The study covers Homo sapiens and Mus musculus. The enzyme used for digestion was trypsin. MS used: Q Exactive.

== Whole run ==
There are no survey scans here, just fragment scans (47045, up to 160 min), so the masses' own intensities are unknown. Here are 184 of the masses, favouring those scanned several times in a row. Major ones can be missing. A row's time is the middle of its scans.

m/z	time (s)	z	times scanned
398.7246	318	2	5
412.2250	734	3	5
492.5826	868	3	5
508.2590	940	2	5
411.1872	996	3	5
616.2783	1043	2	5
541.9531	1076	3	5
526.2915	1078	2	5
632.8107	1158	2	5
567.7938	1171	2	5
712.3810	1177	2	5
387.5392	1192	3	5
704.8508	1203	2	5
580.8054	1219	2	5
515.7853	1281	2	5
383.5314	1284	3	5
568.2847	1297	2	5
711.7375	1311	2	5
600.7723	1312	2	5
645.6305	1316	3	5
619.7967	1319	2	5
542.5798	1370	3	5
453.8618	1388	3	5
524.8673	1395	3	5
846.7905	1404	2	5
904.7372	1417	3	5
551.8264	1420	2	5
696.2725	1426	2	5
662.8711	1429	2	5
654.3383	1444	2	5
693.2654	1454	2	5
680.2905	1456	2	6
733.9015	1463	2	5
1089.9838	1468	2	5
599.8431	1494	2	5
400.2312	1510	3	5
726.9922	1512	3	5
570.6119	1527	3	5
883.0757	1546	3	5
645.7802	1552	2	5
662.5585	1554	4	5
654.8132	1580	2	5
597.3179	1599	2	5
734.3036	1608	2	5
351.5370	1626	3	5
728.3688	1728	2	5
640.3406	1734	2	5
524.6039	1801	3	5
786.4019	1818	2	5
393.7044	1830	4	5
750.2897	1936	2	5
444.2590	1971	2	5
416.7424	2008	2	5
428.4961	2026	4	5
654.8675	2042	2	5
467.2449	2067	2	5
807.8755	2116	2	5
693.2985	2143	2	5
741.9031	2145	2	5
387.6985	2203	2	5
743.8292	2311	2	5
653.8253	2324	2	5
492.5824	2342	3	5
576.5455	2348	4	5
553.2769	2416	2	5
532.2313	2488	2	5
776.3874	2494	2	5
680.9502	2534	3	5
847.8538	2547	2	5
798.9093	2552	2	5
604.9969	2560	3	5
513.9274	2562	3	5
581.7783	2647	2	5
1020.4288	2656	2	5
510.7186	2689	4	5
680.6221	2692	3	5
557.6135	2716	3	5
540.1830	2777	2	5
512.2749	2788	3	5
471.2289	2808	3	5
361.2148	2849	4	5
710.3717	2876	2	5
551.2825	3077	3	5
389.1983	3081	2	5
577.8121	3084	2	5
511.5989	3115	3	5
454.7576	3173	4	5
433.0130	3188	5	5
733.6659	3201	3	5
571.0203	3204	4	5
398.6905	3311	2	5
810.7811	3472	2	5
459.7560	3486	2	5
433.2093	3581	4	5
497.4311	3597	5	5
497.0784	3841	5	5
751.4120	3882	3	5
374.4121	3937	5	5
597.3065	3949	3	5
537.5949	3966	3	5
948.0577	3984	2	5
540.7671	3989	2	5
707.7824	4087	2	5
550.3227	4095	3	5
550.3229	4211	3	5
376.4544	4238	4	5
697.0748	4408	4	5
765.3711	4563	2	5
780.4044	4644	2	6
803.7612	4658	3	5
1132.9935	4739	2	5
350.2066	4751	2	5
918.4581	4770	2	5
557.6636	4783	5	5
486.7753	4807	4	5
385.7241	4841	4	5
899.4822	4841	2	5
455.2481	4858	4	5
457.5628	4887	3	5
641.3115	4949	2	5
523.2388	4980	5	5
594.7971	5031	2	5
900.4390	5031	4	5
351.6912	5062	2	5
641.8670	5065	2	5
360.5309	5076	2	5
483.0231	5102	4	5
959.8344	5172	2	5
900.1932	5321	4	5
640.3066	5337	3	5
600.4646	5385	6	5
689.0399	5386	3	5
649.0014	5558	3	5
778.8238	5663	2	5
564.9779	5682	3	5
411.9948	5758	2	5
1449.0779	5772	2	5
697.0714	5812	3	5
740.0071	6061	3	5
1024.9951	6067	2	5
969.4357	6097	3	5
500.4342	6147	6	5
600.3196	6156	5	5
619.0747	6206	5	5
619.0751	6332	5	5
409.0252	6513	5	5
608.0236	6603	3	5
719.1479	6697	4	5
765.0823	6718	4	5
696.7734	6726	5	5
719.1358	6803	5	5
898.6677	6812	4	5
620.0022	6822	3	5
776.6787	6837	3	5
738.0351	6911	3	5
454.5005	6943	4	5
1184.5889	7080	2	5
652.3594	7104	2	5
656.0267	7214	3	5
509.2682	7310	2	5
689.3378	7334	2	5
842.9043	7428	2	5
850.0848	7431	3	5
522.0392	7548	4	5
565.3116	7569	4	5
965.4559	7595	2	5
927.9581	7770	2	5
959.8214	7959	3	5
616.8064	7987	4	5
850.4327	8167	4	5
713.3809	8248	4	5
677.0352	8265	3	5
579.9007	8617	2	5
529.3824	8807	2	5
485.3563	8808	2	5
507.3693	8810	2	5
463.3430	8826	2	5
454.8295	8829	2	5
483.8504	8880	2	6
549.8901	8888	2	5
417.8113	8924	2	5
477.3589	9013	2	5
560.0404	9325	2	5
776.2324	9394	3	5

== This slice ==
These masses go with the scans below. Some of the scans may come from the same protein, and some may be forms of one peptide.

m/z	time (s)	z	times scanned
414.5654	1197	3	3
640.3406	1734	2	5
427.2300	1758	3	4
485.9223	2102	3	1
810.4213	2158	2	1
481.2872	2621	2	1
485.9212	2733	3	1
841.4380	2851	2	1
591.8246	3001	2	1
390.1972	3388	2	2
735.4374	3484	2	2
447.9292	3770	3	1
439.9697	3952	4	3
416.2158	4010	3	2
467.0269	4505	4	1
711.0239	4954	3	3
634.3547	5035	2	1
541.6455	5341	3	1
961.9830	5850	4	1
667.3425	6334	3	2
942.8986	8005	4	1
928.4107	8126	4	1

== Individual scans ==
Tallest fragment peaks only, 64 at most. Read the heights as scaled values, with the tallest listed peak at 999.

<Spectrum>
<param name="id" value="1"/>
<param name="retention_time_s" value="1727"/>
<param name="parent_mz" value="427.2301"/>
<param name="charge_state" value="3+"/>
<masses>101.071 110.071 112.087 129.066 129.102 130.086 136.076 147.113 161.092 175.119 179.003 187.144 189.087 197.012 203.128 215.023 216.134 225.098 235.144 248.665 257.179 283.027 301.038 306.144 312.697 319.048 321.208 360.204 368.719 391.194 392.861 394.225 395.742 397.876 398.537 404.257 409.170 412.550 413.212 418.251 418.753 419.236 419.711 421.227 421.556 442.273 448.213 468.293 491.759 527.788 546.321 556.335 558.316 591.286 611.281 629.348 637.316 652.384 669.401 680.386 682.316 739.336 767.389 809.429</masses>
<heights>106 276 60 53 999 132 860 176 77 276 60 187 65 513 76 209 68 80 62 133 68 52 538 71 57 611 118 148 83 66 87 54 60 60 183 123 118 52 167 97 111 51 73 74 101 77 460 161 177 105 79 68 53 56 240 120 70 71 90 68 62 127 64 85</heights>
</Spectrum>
Proposed sequence: KGKGAVGAYGSER
Confidence in the match: 0.99
Lower-ranked matches: -
Source protein: Tuftelin-interacting protein 11 (TFIP11, Q9UBB9)
Fragment ions: 112.087 (Imm-R-17), 136.076 (Imm-Y), 175.119 (y1), 306.144 (y5^2+), 391.194 (y3), 419.711 (y8^2+), 421.227 (prec-18^3+), 421.556 (prec-17^3+), 442.273 (b5), 448.213 (y4), 611.281 (y5), 652.384 (b8-17), 669.401 (b8), 682.316 (y6), 739.336 (y7)

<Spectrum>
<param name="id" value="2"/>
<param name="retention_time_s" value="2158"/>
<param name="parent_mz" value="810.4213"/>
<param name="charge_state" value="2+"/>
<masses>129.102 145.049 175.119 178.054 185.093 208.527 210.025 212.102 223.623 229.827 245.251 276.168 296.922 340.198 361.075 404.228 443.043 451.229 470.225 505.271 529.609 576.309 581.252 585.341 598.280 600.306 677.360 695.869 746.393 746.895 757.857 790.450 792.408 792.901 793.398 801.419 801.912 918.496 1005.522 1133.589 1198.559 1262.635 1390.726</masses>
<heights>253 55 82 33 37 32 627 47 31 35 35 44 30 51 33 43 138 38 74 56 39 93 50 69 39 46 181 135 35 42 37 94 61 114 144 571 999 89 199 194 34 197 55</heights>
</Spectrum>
Proposed sequence: QTKEQSQLTATQTR
Confidence in the match: 0.99
Lower-ranked matches: -
Source protein: Pre-mRNA-processing-splicing factor 8 (PRPF8, Q6P2Q9)
Fragment ions: 175.119 (y1), 212.102 (b2-18), 276.168 (y2), 340.198 (b3-18), 404.228 (y3), 470.225 (b4-17), 505.271 (y4), 576.309 (y5), 598.280 (b5-17), 600.306 (b11-17^2+), 677.360 (y6), 695.869 (y12^2+), 746.393 (y13^2+), 746.895 (y13^2+ iso1), 790.450 (y7), 801.419 (prec-18^2+), 801.912 (prec-17^2+), 918.496 (y8), 1005.522 (y9), 1133.589 (y10), 1262.635 (y11), 1390.726 (y12)

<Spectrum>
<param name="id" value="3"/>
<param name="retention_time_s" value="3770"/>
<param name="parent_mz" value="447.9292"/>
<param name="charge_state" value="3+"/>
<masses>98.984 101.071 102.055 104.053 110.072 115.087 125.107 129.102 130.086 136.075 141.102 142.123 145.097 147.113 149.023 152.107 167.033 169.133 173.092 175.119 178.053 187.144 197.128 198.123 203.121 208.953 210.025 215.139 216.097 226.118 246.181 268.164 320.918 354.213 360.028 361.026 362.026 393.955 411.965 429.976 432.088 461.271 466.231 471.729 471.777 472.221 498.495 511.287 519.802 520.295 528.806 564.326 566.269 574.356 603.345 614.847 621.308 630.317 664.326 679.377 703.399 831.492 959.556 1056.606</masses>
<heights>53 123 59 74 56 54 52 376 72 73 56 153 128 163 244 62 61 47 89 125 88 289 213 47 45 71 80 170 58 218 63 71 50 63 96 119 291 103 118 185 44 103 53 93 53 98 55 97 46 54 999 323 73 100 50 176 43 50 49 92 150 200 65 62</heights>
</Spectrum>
Proposed sequence: LTAPQKELSQVK
Confidence in the match: 0.99
Lower-ranked matches: -
Source protein: Tuftelin-interacting protein 11 (TFIP11, Q9UBB9)
Fragment ions: 101.071 (Imm-Q), 102.055 (Imm-E), 129.102 (y1-18), 130.086 (y1-17), 145.097 (internal TA-28), 147.113 (y1), 173.092 (internal TA), 187.144 (a2), 197.128 (b2-18), 198.123 (internal PQ-28), 215.139 (b2), 216.097 (internal SQ), 226.118 (internal PQ), 246.181 (y2), 268.164 (b3-18), 354.213 (internal PQK), 461.271 (y4), 511.287 (b5), 519.802 (y9-18^2+), 520.295 (y9-17^2+), 528.806 (y9^2+), 564.326 (y10^2+), 574.356 (y5), 614.847 (y11^2+), 703.399 (y6), 831.492 (y7), 959.556 (y8), 1056.606 (y9)

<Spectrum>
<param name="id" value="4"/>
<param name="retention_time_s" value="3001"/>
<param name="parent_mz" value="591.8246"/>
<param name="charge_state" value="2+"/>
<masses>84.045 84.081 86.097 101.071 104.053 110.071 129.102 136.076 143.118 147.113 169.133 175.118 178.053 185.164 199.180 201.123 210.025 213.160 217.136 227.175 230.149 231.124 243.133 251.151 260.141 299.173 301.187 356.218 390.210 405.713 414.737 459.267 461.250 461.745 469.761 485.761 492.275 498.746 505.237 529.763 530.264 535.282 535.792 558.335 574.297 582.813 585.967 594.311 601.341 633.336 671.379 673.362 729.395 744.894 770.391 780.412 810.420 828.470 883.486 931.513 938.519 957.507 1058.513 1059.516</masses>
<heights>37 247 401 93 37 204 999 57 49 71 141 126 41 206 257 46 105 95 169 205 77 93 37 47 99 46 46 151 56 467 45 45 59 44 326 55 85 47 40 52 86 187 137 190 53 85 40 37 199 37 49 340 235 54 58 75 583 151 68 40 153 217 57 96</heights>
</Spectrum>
Proposed sequence: LMKHDVNLGR
Confidence in the match: 0.99
Lower-ranked matches: -
Source protein: Pre-mRNA-processing-splicing factor 8 (PRPF8, Q6P2Q9)
Fragment ions: 84.081 (Imm-K-17), 86.097 (Imm-L/I), 104.053 (Imm-M), 110.071 (Imm-H), 175.118 (y1), 217.136 (a2), 405.713 (y7^2+), 459.267 (y4), 461.250 (y8-17^2+), 469.761 (y8^2+), 492.275 (b4-18), 535.282 (y9^2+), 558.335 (y5), 582.813 (prec-18^2+), 673.362 (y6), 810.420 (y7), 938.519 (y8)

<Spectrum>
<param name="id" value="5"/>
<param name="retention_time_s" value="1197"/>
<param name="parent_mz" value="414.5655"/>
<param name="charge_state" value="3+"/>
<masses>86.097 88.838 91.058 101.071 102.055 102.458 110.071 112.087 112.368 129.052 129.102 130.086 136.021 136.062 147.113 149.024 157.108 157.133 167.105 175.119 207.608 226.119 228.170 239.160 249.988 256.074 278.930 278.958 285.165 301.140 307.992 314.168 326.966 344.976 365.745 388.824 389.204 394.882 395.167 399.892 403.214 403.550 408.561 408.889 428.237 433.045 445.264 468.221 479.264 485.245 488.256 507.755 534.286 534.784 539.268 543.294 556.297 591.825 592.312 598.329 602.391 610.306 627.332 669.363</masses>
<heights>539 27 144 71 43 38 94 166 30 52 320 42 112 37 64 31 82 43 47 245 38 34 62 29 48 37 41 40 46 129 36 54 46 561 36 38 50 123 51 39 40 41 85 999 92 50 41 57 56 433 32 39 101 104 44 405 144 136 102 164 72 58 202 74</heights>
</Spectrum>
Proposed sequence: RQEAIAQNRR
Confidence in the match: 0.99
Lower-ranked matches: -
Source protein: Pre-mRNA-processing-splicing factor 8 (PRPF8, Q6P2Q9)
Fragment ions: 86.097 (Imm-L/I), 101.071 (Imm-Q), 102.055 (Imm-E), 112.087 (Imm-R-17), 157.108 (y1-18), 175.119 (y1), 207.608 (b3^2+), 285.165 (b2), 314.168 (y5-17^2+), 408.561 (prec-18^3+), 408.889 (prec-17^3+), 428.237 (y3-17), 445.264 (y3), 468.221 (b4-17), 479.264 (y8^2+), 485.245 (b4), 534.286 (b9^2+), 534.784 (y9-17^2+), 543.294 (y9^2+), 556.297 (y4-17), 598.329 (b5), 627.332 (y5-17), 669.363 (b6)

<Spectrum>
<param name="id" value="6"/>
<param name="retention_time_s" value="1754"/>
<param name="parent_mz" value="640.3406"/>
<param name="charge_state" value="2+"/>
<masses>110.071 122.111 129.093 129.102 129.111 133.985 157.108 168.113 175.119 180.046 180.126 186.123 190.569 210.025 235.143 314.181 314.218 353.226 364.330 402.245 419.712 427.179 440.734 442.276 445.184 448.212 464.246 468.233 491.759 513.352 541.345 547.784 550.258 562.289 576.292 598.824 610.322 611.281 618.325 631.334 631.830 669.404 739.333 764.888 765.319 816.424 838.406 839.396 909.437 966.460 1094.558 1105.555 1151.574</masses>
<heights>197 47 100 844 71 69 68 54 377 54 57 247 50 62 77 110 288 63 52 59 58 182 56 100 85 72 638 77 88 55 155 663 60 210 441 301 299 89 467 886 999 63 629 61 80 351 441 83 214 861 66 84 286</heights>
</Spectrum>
Same neutral mass as scan 1, in a different charge state and at about the same time. The peaks in common include that scan's b5, b8, y1, y4, y5, y7 and y8^2+.
Proposed sequence: KGKGAVGAYGSER
Confidence in the match: 0.99
Lower-ranked matches: -
Source protein: Tuftelin-interacting protein 11 (TFIP11, Q9UBB9)
Fragment ions: 157.108 (y1-18), 168.113 (b2-18), 175.119 (y1), 186.123 (b2), 314.181 (internal GKGA), 314.218 (b3), 353.226 (b4-18), 419.712 (y8^2+), 442.276 (b5), 448.212 (y4), 513.352 (a6), 541.345 (b6), 547.784 (y11^2+), 576.292 (y12^2+), 611.281 (y5), 631.334 (prec-18^2+), 631.830 (prec-17^2+), 669.404 (b8), 739.333 (y7), 838.406 (y8), 909.437 (y9), 966.460 (y10), 1094.558 (y11), 1105.555 (b12), 1151.574 (y12)

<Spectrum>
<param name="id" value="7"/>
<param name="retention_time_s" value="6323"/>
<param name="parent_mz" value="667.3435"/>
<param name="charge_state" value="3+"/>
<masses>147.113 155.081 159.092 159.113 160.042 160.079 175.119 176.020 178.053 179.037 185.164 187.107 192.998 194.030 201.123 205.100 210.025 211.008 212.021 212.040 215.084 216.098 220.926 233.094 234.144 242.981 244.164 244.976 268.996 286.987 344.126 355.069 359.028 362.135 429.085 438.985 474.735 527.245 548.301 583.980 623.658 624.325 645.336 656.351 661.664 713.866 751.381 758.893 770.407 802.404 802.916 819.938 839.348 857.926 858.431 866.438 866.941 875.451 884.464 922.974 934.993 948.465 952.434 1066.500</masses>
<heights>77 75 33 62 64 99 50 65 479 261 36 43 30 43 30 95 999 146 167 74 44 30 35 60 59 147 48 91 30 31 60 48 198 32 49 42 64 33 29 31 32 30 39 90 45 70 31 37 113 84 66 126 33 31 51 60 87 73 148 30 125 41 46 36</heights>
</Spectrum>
Proposed sequence: MTEVLDHEERVISNLSK
Confidence in the match: 0.99
Lower-ranked matches: -
Source protein: Tuftelin-interacting protein 11 (TFIP11, Q9UBB9)
Fragment ions: 147.113 (y1), 205.100 (a2), 215.084 (b2-18), 233.094 (b2), 234.144 (y2), 344.126 (b3-18), 362.135 (b3), 548.301 (y5), 623.658 (y16^3+), 656.351 (y11^2+), 661.664 (prec-17^3+), 713.866 (y12^2+), 770.407 (y13^2+), 819.938 (y14^2+), 875.451 (y15-18^2+), 884.464 (y15^2+), 934.993 (y16^2+)

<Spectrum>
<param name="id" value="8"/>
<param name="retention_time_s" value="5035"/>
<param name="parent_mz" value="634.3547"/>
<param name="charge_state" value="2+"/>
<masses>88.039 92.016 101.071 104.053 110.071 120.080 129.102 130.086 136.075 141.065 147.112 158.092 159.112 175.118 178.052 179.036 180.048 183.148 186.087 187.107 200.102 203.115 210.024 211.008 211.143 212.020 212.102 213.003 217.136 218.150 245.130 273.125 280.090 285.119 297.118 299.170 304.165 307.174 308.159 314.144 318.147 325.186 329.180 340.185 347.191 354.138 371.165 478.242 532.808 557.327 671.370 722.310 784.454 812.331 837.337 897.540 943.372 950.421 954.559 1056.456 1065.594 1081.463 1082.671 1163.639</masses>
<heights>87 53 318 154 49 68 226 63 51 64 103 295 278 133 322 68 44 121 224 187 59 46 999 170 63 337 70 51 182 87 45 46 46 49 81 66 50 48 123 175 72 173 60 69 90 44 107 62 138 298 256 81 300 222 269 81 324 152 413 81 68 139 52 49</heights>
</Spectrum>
Proposed sequence: NAQGIINPIEAK
Confidence in the match: 0.99
Lower-ranked matches: -
Source protein: Tuftelin-interacting protein 11 (TFIP11, Q9UBB9)
Fragment ions: 101.071 (Imm-Q), 129.102 (y1-18), 130.086 (y1-17), 147.112 (y1), 158.092 (a2), 186.087 (b2), 218.150 (y2), 297.118 (b3-17), 299.170 (internal QGI), 314.144 (b3), 325.186 (internal INP), 329.180 (y3-18), 340.185 (internal PIE), 347.191 (y3), 354.138 (b4-17), 371.165 (b4), 532.808 (y10-18^2+), 557.327 (y5), 671.370 (y6), 784.454 (y7), 897.540 (y8), 954.559 (y9), 1065.594 (y10-17)

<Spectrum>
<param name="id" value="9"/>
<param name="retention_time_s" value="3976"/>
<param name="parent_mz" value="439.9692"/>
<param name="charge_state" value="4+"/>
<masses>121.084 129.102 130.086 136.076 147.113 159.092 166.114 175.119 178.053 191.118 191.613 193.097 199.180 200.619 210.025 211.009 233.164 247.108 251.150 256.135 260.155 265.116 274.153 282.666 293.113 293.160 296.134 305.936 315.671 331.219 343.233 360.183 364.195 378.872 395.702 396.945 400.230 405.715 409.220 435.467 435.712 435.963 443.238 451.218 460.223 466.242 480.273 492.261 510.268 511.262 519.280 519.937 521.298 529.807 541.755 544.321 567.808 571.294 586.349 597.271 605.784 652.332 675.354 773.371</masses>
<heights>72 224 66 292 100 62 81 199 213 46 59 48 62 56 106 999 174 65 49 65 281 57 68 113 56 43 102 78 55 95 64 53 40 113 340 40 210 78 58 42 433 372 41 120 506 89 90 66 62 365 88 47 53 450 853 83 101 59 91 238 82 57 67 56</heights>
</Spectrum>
Proposed sequence: RKDFQYEAMQERR
Confidence in the match: 0.99
Lower-ranked matches: -
Source protein: Tuftelin-interacting protein 11 (TFIP11, Q9UBB9)
Fragment ions: 136.076 (Imm-Y), 166.114 (y2^2+), 175.119 (y1), 191.613 (b3-18^2+), 200.619 (b3^2+), 265.116 (internal YE-28), 274.153 (b4^2+), 293.113 (internal YE), 331.219 (y2), 360.183 (y5^2+), 395.702 (y6^2+), 400.230 (b3), 435.467 (prec-18^4+), 435.712 (prec-17^4+), 435.963 (prec-17^4+ iso1), 443.238 (y3-17), 451.218 (y7-18^2+), 460.223 (y7^2+), 541.755 (y8^2+), 571.294 (y4-17), 597.271 (y9-17^2+), 605.784 (y9^2+), 675.354 (b5), 773.371 (y6-17)

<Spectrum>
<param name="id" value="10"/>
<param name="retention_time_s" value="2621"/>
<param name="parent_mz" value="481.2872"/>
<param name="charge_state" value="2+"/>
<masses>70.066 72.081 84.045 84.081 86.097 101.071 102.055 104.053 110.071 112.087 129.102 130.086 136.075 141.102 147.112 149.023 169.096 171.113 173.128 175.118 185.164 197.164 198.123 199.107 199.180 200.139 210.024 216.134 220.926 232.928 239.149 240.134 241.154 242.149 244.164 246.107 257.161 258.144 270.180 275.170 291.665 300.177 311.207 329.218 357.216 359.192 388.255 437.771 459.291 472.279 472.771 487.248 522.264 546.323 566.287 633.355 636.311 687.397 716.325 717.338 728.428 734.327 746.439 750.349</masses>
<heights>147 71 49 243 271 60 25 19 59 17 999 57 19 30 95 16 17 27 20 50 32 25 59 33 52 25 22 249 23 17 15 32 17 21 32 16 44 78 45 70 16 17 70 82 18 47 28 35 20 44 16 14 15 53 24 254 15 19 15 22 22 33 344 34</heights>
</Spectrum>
Proposed sequence: SKLSSALQK
Confidence in the match: 0.99
Lower-ranked matches: -
Source protein: Tuftelin-interacting protein 11 (TFIP11, Q9UBB9)
Fragment ions: 84.045 (Imm-Q-17), 84.081 (Imm-K-17), 86.097 (Imm-L/I), 101.071 (Imm-Q), 129.102 (y1-18), 130.086 (y1-17), 147.112 (y1), 198.123 (b2-18), 199.107 (b2-17), 216.134 (b2), 242.149 (internal LQ), 246.107 (internal SSA), 257.161 (y2-18), 258.144 (y2-17), 275.170 (y2), 311.207 (b3-18), 329.218 (b3), 359.192 (internal LSSA), 388.255 (y3), 437.771 (y8^2+), 459.291 (y4), 472.279 (prec-18^2+), 472.771 (prec-17^2+), 546.323 (y5), 633.355 (y6), 687.397 (b7), 728.428 (y7-18), 746.439 (y7)

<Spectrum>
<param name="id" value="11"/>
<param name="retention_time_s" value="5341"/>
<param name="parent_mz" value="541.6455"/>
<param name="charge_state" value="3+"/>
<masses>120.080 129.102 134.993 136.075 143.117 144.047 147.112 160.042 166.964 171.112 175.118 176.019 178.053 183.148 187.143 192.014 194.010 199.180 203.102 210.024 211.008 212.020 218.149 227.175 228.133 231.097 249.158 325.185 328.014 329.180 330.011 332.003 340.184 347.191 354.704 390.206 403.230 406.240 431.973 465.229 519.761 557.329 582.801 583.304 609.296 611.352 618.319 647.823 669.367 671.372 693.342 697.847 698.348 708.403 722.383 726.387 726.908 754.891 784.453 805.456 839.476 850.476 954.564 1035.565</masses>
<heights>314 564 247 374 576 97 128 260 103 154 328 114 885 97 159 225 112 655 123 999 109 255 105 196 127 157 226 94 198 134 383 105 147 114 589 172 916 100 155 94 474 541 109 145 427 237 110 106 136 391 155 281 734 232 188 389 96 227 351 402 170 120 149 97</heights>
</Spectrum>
Compared with scan 8, this peptide measures about 355.22 Da heavier. Recurring here: that scan's y1, y2, y3, y5, y6, y7 and y9. Moved by the same mass: scan 8's b3 to 669.367 (b7 here), b4 to 726.387 (b8 here).
Proposed sequence: GLGKNAQGIINPIEAK
Confidence in the match: 0.99
Lower-ranked matches: -
Source protein: Tuftelin-interacting protein 11 (TFIP11, Q9UBB9)
Fragment ions: 129.102 (y1-18), 143.117 (a2), 147.112 (y1), 171.112 (b2), 218.149 (y2), 228.133 (b3), 325.185 (internal INP), 329.180 (y3-18), 340.184 (internal PIE), 347.191 (y3), 557.329 (y5), 669.367 (b7), 671.372 (y6), 726.387 (b8), 726.908 (y14^2+), 784.453 (y7), 839.476 (b9), 954.564 (y9)

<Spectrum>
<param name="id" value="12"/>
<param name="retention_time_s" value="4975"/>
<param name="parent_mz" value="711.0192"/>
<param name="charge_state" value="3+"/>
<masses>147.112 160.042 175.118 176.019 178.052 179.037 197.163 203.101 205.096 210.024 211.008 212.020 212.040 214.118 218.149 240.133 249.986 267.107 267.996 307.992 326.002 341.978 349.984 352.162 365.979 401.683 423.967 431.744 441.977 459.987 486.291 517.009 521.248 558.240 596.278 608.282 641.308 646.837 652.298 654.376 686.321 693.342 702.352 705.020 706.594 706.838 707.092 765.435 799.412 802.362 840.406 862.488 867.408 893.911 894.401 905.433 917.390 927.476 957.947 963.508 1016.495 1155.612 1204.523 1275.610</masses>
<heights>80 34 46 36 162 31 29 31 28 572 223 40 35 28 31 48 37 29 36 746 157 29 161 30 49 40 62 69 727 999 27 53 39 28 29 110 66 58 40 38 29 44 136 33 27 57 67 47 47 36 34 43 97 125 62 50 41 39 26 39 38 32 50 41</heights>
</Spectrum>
Proposed sequence: FGFVDAQKEDMPPEHVRK via the M+1 peak
Confidence in the match: 0.65
Lower-ranked matches: -
Source protein: Pre-mRNA-processing-splicing factor 8 (PRPF8, Q6P2Q9), if the peptide is right
Fragment ions: 147.112 (y1), 205.096 (b2), 352.162 (b3), 431.744 (y7^2+), 705.020 (prec-17^3+), 765.435 (y6), 840.406 (y14^2+), 862.488 (y7), 905.433 (b16-18^2+)

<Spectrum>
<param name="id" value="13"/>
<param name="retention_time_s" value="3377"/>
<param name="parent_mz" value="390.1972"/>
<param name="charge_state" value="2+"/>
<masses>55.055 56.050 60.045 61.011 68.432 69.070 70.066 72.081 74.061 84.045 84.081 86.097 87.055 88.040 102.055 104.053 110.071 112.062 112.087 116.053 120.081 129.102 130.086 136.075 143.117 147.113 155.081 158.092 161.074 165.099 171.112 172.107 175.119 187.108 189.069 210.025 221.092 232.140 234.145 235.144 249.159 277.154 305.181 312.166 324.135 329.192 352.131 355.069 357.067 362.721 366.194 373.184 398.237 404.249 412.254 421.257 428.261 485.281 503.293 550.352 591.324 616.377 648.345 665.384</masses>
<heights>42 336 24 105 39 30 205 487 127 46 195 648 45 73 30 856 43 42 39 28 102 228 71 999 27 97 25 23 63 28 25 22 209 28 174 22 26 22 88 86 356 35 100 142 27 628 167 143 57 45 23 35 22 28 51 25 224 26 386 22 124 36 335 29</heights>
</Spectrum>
Proposed sequence: MGYVPGR
Confidence in the match: 0.99
Lower-ranked matches: -
Source protein: Tuftelin-interacting protein 11 (TFIP11, Q9UBB9)
Fragment ions: 70.066 (Imm-P), 72.081 (Imm-V), 104.053 (Imm-M), 112.087 (Imm-R-17), 136.075 (Imm-Y), 155.081 (internal PG), 158.092 (y1-17), 161.074 (a2), 175.119 (y1), 189.069 (b2), 221.092 (internal GY), 232.140 (y2), 312.166 (y3-17), 324.135 (a3), 329.192 (y3), 352.131 (b3), 428.261 (y4), 591.324 (y5), 648.345 (y6)

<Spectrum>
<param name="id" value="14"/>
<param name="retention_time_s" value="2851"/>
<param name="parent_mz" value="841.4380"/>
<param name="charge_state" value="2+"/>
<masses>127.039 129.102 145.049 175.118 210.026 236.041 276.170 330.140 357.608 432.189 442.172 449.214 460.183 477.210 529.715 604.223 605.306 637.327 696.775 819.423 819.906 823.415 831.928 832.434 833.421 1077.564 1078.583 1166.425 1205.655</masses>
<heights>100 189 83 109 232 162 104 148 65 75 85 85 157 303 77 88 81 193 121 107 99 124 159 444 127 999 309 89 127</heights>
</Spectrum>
Proposed sequence: TGGNFKPSQKGFAGGTK
Confidence in the match: 0.90
Lower-ranked matches: -
Source protein: Tuftelin-interacting protein 11 (TFIP11, Q9UBB9)
Fragment ions: 129.102 (y1-18), 276.170 (internal FK), 330.140 (b4), 449.214 (a5), 460.183 (b5-17), 477.210 (b5), 605.306 (b6), 637.327 (y7), 832.434 (prec-18^2+), 1077.564 (y11), 1205.655 (y12)

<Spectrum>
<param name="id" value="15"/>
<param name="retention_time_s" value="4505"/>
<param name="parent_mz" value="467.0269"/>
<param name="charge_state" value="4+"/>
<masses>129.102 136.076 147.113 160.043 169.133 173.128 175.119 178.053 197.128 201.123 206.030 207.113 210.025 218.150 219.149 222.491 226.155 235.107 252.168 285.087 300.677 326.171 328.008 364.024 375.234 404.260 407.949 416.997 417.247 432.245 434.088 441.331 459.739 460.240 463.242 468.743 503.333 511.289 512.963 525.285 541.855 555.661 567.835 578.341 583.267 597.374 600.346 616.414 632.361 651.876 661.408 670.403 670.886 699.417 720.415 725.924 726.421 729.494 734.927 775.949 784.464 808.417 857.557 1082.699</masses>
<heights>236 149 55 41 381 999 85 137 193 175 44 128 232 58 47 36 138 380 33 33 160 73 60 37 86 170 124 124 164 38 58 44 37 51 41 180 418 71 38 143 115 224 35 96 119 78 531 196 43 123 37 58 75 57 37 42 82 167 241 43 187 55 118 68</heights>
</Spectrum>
Proposed sequence: SLPVEEQPKQIIVTRK
Confidence in the match: 0.99
Lower-ranked matches: -
Source protein: Pre-mRNA-processing-splicing factor 8 (PRPF8, Q6P2Q9)
Fragment ions: 129.102 (y1-18), 147.113 (y1), 169.133 (internal PV-28), 173.128 (a2), 197.128 (internal PV), 201.123 (b2), 226.155 (internal PK), 252.168 (y4^2+), 326.171 (internal PVE), 404.260 (y3), 416.997 (y14^4+), 417.247 (y14^4+ iso1), 503.333 (y4), 541.855 (y9^2+), 555.661 (y14^3+), 597.374 (y10-17^2+), 616.414 (y5), 661.408 (y11-18^2+), 670.403 (y11^2+), 725.924 (y12-18^2+), 726.421 (y12-17^2+), 729.494 (y6), 734.927 (y12^2+), 775.949 (y13-17^2+), 784.464 (y13^2+), 857.557 (y7), 1082.699 (y9)

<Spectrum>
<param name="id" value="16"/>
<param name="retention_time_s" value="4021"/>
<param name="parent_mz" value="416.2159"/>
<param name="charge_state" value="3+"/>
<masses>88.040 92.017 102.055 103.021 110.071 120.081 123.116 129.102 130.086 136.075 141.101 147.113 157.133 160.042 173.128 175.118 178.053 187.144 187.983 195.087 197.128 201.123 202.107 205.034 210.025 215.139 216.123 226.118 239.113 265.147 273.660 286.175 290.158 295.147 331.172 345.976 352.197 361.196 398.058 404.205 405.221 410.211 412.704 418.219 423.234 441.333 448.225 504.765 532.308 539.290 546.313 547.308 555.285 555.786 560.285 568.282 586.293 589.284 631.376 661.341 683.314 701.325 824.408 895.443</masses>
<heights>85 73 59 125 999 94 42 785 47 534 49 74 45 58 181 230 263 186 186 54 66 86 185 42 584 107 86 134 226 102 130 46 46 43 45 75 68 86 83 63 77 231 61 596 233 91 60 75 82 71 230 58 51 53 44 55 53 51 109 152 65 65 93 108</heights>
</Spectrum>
Proposed sequence: HTLAYDKGWR
Confidence in the match: 0.99
Lower-ranked matches: -
Source protein: Pre-mRNA-processing-splicing factor 8 (PRPF8, Q6P2Q9)
Fragment ions: 88.040 (Imm-D), 110.071 (Imm-H), 136.075 (Imm-Y), 175.118 (y1), 187.144 (internal TL-28), 197.128 (internal TL-18), 215.139 (internal TL), 239.113 (b2), 265.147 (y4-17^2+), 273.660 (y4^2+), 286.175 (internal TLA), 331.172 (y5^2+), 352.197 (b3), 361.196 (y2), 405.221 (b4-18), 410.211 (prec-18^3+), 412.704 (y6^2+), 418.219 (y3), 423.234 (b4), 448.225 (y7^2+), 504.765 (y8^2+), 546.313 (y4), 555.285 (y9^2+), 555.786 (y9^2+ iso1), 568.282 (b5-18), 586.293 (b5), 661.341 (y5), 683.314 (b6-18), 701.325 (b6), 824.408 (y6), 895.443 (y7)

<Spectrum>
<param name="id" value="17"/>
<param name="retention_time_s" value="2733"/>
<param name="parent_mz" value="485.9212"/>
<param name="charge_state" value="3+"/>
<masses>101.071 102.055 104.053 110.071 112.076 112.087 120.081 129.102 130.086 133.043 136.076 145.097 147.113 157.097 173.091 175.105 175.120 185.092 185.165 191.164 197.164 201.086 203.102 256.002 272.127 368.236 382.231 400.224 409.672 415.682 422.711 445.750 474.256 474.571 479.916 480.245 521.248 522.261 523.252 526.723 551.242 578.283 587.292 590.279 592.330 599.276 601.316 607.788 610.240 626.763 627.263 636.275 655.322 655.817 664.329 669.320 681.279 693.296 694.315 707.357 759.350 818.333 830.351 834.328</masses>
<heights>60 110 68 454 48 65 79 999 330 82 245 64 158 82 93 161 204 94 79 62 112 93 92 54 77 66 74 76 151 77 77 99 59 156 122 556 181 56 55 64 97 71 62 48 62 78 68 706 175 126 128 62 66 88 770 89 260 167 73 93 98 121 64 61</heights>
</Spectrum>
Proposed sequence: KIIRDHGDMTNR
Confidence in the match: 0.99
Lower-ranked matches: -
Source protein: Pre-mRNA-processing-splicing factor 8 (PRPF8, Q6P2Q9)
Fragment ions: 104.053 (Imm-M), 110.071 (Imm-H), 112.087 (Imm-R-17), 175.120 (y1), 382.231 (b6^2+), 415.682 (y7^2+), 479.916 (prec-18^3+), 480.245 (prec-17^3+), 521.248 (y4), 551.242 (y9^2+), 599.276 (y10-17^2+), 607.788 (y10^2+), 636.275 (y5), 655.322 (y11-18^2+), 655.817 (y11-17^2+), 664.329 (y11^2+), 693.296 (y6), 830.351 (y7)

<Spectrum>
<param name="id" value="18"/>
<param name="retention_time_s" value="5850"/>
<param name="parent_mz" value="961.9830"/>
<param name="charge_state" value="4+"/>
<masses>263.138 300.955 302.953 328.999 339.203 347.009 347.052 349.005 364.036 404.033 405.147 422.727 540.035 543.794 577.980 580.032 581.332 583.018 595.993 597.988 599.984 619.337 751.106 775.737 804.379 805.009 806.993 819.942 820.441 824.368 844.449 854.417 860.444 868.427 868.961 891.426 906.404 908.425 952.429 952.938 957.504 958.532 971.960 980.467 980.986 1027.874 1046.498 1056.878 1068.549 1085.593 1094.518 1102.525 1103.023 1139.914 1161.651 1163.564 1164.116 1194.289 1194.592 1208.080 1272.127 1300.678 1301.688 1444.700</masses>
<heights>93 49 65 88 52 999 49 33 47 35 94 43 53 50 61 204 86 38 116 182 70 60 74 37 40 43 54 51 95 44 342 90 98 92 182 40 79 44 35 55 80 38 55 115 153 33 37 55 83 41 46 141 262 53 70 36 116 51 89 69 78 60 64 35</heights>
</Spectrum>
Proposed sequence: VYYSYSQISHKHN(deam)VPDDGLPLQSQQLPQSGKEAK via the M+2 peak
Confidence in the match: 0.65
Lower-ranked matches: VYYSYSQ(deam)ISHKHNVPDDGLPLQSQQLPQSGKEAK via the M+2 peak - 0.10; VYYSYSQISHKHNVPDDGLPLQSQQLPQSGKEAK via the M+3 peak - 0.10
Source protein: Tuftelin-interacting protein 11 (TFIP11, Q9UBB9)
Fragment ions (top candidate): 263.138 (b2), 339.203 (internal PLQ), 422.727 (y8^2+), 619.337 (y6), 819.942 (y15^2+), 820.441 (y15^2+ iso1), 844.449 (y8), 854.417 (b14^2+), 1068.549 (y20^2+), 1085.593 (y10), 1094.518 (b19-17^2+), 1103.023 (b19^2+), 1139.914 (y31^3+), 1208.080 (b21^2+), 1272.127 (b22^2+), 1300.678 (y12), 1301.688 (y12 iso1)

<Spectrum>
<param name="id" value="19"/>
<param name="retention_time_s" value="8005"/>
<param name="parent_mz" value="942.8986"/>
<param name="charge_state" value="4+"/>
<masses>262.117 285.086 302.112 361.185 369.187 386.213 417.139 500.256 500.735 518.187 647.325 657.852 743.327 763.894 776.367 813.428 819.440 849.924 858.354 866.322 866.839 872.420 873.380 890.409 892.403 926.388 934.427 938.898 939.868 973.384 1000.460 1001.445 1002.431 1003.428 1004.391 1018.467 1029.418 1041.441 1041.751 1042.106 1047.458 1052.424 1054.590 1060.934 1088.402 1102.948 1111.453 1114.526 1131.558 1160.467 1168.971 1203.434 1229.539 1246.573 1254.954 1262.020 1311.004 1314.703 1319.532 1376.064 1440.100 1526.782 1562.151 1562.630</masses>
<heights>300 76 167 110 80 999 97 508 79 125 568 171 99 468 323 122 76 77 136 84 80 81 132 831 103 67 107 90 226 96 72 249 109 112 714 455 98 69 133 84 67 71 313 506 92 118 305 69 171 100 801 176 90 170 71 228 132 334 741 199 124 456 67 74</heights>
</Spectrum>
Proposed sequence: DGEGRIDDDDDERENFEITDWDLQNEFNPNR
Confidence in the match: 0.90
Lower-ranked matches: -
Source protein: Tuftelin-interacting protein 11 (TFIP11, Q9UBB9)
Fragment ions: 262.117 (internal NF), 302.112 (internal DW), 369.187 (y3-17), 386.213 (y3), 417.139 (internal DWD), 500.256 (y4), 500.735 (y8-18^2+), 518.187 (internal TDWD), 647.325 (y5), 743.327 (b7), 776.367 (y6), 858.354 (b8), 873.380 (y7-17), 890.409 (y7), 939.868 (b16^2+), 973.384 (b9), 1000.460 (y8-18), 1001.445 (y8-17), 1004.391 (b17^2+), 1018.467 (y8), 1052.424 (b18-17^2+), 1060.934 (b18^2+), 1088.402 (b10), 1102.948 (b19-17^2+), 1111.453 (b19^2+), 1114.526 (y9-17), 1131.558 (y9), 1160.467 (b20-17^2+), 1168.971 (b20^2+), 1203.434 (b11), 1229.539 (y10-17), 1246.573 (y10), 1262.020 (b21^2+), 1311.004 (b22-17^2+), 1319.532 (b22^2+), 1376.064 (b23^2+), 1440.100 (b24^2+), 1562.151 (y25-18^2+), 1562.630 (y25-17^2+)

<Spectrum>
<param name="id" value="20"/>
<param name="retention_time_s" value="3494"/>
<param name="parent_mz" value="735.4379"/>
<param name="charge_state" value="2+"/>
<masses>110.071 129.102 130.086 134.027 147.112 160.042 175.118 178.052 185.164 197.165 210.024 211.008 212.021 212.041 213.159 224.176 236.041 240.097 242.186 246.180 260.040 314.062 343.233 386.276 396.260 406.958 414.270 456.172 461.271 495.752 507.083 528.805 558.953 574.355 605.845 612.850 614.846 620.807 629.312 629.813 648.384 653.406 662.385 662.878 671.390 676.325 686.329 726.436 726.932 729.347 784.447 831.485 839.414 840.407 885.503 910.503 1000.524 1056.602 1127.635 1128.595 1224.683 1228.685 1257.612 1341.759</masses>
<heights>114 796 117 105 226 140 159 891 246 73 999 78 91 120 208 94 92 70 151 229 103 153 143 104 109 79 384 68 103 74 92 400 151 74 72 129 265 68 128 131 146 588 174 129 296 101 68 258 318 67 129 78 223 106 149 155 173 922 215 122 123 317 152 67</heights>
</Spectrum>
Relative to scan 3, this peptide measures about 128.10 Da heavier. Recurring here: that scan's y1, y2, y4, y5, y7, y9, y9^2+ and y11^2+. Moved by the same mass: that scan's b2 to 343.233 (b3 here).
Proposed sequence: KLTAPQKELSQVK
Confidence in the match: 0.99
Lower-ranked matches: -
Source protein: Tuftelin-interacting protein 11 (TFIP11, Q9UBB9)
Fragment ions: 129.102 (y1-18), 130.086 (y1-17), 147.112 (y1), 224.176 (b2-18), 242.186 (b2), 246.180 (y2), 343.233 (b3), 386.276 (a4), 396.260 (b4-18), 414.270 (b4), 461.271 (y4), 528.805 (y9^2+), 574.355 (y5), 605.845 (y11-18^2+), 612.850 (b11^2+), 614.846 (y11^2+), 662.385 (b12^2+), 662.878 (y12-17^2+), 671.390 (y12^2+), 726.436 (prec-18^2+), 726.932 (prec-18^2+ iso1), 831.485 (y7), 1056.602 (y9), 1127.635 (y10), 1224.683 (b11), 1228.685 (y11), 1341.759 (y12)

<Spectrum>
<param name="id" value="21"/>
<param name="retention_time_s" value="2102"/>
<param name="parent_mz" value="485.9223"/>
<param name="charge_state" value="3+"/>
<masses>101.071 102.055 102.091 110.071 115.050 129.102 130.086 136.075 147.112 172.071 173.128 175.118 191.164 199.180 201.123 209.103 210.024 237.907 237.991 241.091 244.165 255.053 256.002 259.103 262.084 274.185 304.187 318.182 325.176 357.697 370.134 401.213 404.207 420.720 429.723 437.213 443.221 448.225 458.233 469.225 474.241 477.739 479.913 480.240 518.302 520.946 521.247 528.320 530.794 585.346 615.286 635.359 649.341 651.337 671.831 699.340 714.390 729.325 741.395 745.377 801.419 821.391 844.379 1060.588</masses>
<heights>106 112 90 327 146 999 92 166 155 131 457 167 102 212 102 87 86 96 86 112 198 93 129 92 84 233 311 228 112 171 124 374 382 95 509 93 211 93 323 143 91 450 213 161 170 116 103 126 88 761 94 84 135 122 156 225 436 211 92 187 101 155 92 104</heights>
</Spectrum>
Proposed sequence: IIRDHGDMTNRK
Confidence in the match: 0.99
Lower-ranked matches: -
Source protein: Pre-mRNA-processing-splicing factor 8 (PRPF8, Q6P2Q9)
Fragment ions: 110.071 (Imm-H), 129.102 (y1-18), 130.086 (y1-17), 147.112 (y1), 199.180 (a2), 318.182 (b5^2+), 325.176 (y5^2+), 404.207 (b7^2+), 448.225 (y11^3+), 479.913 (prec-18^3+), 480.240 (prec-17^3+), 518.302 (y4), 615.286 (y10^2+), 635.359 (b5), 649.341 (y5), 671.831 (y11^2+), 821.391 (y7)

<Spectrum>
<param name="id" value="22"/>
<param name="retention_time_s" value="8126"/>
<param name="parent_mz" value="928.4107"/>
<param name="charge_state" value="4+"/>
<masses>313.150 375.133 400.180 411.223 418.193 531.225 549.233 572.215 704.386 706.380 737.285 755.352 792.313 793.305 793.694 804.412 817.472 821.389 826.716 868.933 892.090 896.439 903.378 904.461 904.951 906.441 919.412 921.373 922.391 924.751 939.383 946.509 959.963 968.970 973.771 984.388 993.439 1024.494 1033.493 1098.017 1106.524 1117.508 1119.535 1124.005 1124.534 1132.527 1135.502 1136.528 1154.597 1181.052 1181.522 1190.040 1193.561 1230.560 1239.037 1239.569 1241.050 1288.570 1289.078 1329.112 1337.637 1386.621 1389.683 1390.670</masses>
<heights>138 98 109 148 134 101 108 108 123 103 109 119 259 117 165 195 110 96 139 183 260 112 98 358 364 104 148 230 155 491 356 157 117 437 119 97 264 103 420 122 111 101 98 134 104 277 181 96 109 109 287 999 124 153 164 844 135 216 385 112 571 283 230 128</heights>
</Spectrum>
Proposed sequence: TTQSMQDFPVVDS(ph)EEEAEEEFQKELSQWRK
Confidence in the match: 0.98
Lower-ranked matches: -
Source protein: Tuftelin-interacting protein 11 (TFIP11, Q9UBB9)
Fragment ions: 313.150 (b3-18), 375.133 (internal MQD), 400.180 (b4-18), 411.223 (internal PVVD), 418.193 (b4), 531.225 (b5-18), 549.233 (b5), 704.386 (y5), 792.313 (b7), 804.412 (y12^2+), 817.472 (y6), 868.933 (y13^2+), 904.461 (y14^2+), 921.373 (b8-18), 924.751 (y22^3+), 939.383 (b8), 946.509 (y7), 959.963 (y15-18^2+), 968.970 (y15^2+), 973.771 (y23^3+), 1024.494 (y16-18^2+), 1033.493 (y16^2+), 1098.017 (y17^2+), 1117.508 (b10-18), 1132.527 (y18-98^2+), 1135.502 (b10), 1181.522 (y18^2+), 1190.040 (y19-98^2+), 1239.037 (y19^2+), 1239.569 (y20-98^2+), 1288.570 (y20^2+), 1289.078 (y20^2+ iso1), 1329.112 (y21-18^2+), 1337.637 (y22-98^2+), 1386.621 (y22^2+)

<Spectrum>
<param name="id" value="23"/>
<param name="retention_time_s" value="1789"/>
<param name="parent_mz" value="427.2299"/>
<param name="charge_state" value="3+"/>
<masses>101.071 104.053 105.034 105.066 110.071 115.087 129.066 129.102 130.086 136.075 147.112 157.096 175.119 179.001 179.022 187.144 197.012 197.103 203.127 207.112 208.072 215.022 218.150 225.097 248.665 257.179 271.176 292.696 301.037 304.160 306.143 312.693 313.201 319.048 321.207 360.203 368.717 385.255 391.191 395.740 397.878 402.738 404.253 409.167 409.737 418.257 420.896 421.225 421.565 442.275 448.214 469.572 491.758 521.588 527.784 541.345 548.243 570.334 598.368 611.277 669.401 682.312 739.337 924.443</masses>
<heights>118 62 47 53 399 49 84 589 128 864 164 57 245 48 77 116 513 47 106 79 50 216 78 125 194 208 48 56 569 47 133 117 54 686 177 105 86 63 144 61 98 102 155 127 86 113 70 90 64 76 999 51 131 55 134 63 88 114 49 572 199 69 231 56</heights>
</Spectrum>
The same precursor as scan 1. Recurring here: scan 1's b8, y1, y3, y4, y5, y5^2+, y6 and y7.
Proposed sequence: KGKGAVGAYGSER
Confidence in the match: 0.99
Lower-ranked matches: -
Source protein: Tuftelin-interacting protein 11 (TFIP11, Q9UBB9)
Fragment ions: 136.075 (Imm-Y), 175.119 (y1), 271.176 (b6^2+), 304.160 (y2), 306.143 (y5^2+), 391.191 (y3), 421.225 (prec-18^3+), 442.275 (b5), 448.214 (y4), 541.345 (b6), 598.368 (b7), 611.277 (y5), 669.401 (b8), 682.312 (y6), 739.337 (y7)

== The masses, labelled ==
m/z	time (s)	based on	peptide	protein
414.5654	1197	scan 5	RQEAIAQNRR	PRPF8
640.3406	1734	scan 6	KGKGAVGAYGSER	TFIP11
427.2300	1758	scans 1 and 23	KGKGAVGAYGSER	TFIP11
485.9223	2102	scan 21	IIRDHGDMTNRK	PRPF8
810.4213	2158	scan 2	QTKEQSQLTATQTR	PRPF8
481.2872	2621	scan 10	SKLSSALQK	TFIP11
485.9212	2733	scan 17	KIIRDHGDMTNR	PRPF8
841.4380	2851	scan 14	TGGNFKPSQKGFAGGTK	TFIP11
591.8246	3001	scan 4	LMKHDVNLGR	PRPF8
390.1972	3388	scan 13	MGYVPGR	TFIP11
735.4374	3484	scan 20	KLTAPQKELSQVK	TFIP11
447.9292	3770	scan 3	LTAPQKELSQVK	TFIP11
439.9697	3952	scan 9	RKDFQYEAMQERR	TFIP11
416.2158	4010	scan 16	HTLAYDKGWR	PRPF8
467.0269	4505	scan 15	SLPVEEQPKQIIVTRK	PRPF8
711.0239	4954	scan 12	FGFVDAQKEDMPPEHVRK via the M+1 peak (uncertain)	PRPF8, if the peptide is right
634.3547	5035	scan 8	NAQGIINPIEAK	TFIP11
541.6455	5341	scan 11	GLGKNAQGIINPIEAK	TFIP11
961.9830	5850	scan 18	VYYSYSQISHKHN(deam)VPDDGLPLQSQQLPQSGKEAK via the M+2 peak (uncertain)	TFIP11
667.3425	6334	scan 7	MTEVLDHEERVISNLSK	TFIP11
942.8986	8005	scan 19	DGEGRIDDDDDERENFEITDWDLQNEFNPNR	TFIP11
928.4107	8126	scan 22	TTQSMQDFPVVDS(ph)EEEAEEEFQKELSQWRK	TFIP11

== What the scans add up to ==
- Scans 1, 3, 6, 7, 8, 9, 10, 11, 13, 14, 18, 19, 20, 22 and 23: 13 peptides of Tuftelin-interacting protein 11 (TFIP11, Q9UBB9). These scans cover residues 9-39, 121-137, 160-182, 185-227, 255-267, 278-311, 359-375, 572-580 and 740-752 of its 837 residues.
- Scans 2, 4, 5, 15, 16, 17 and 21: 7 peptides of Pre-mRNA-processing-splicing factor 8 (PRPF8, Q6P2Q9). These scans cover residues 68-80, 1142-1151, 1393-1402, 1428-1437, 1851-1866 and 2032-2045 of its 2335 residues. Scan 12 may belong here too.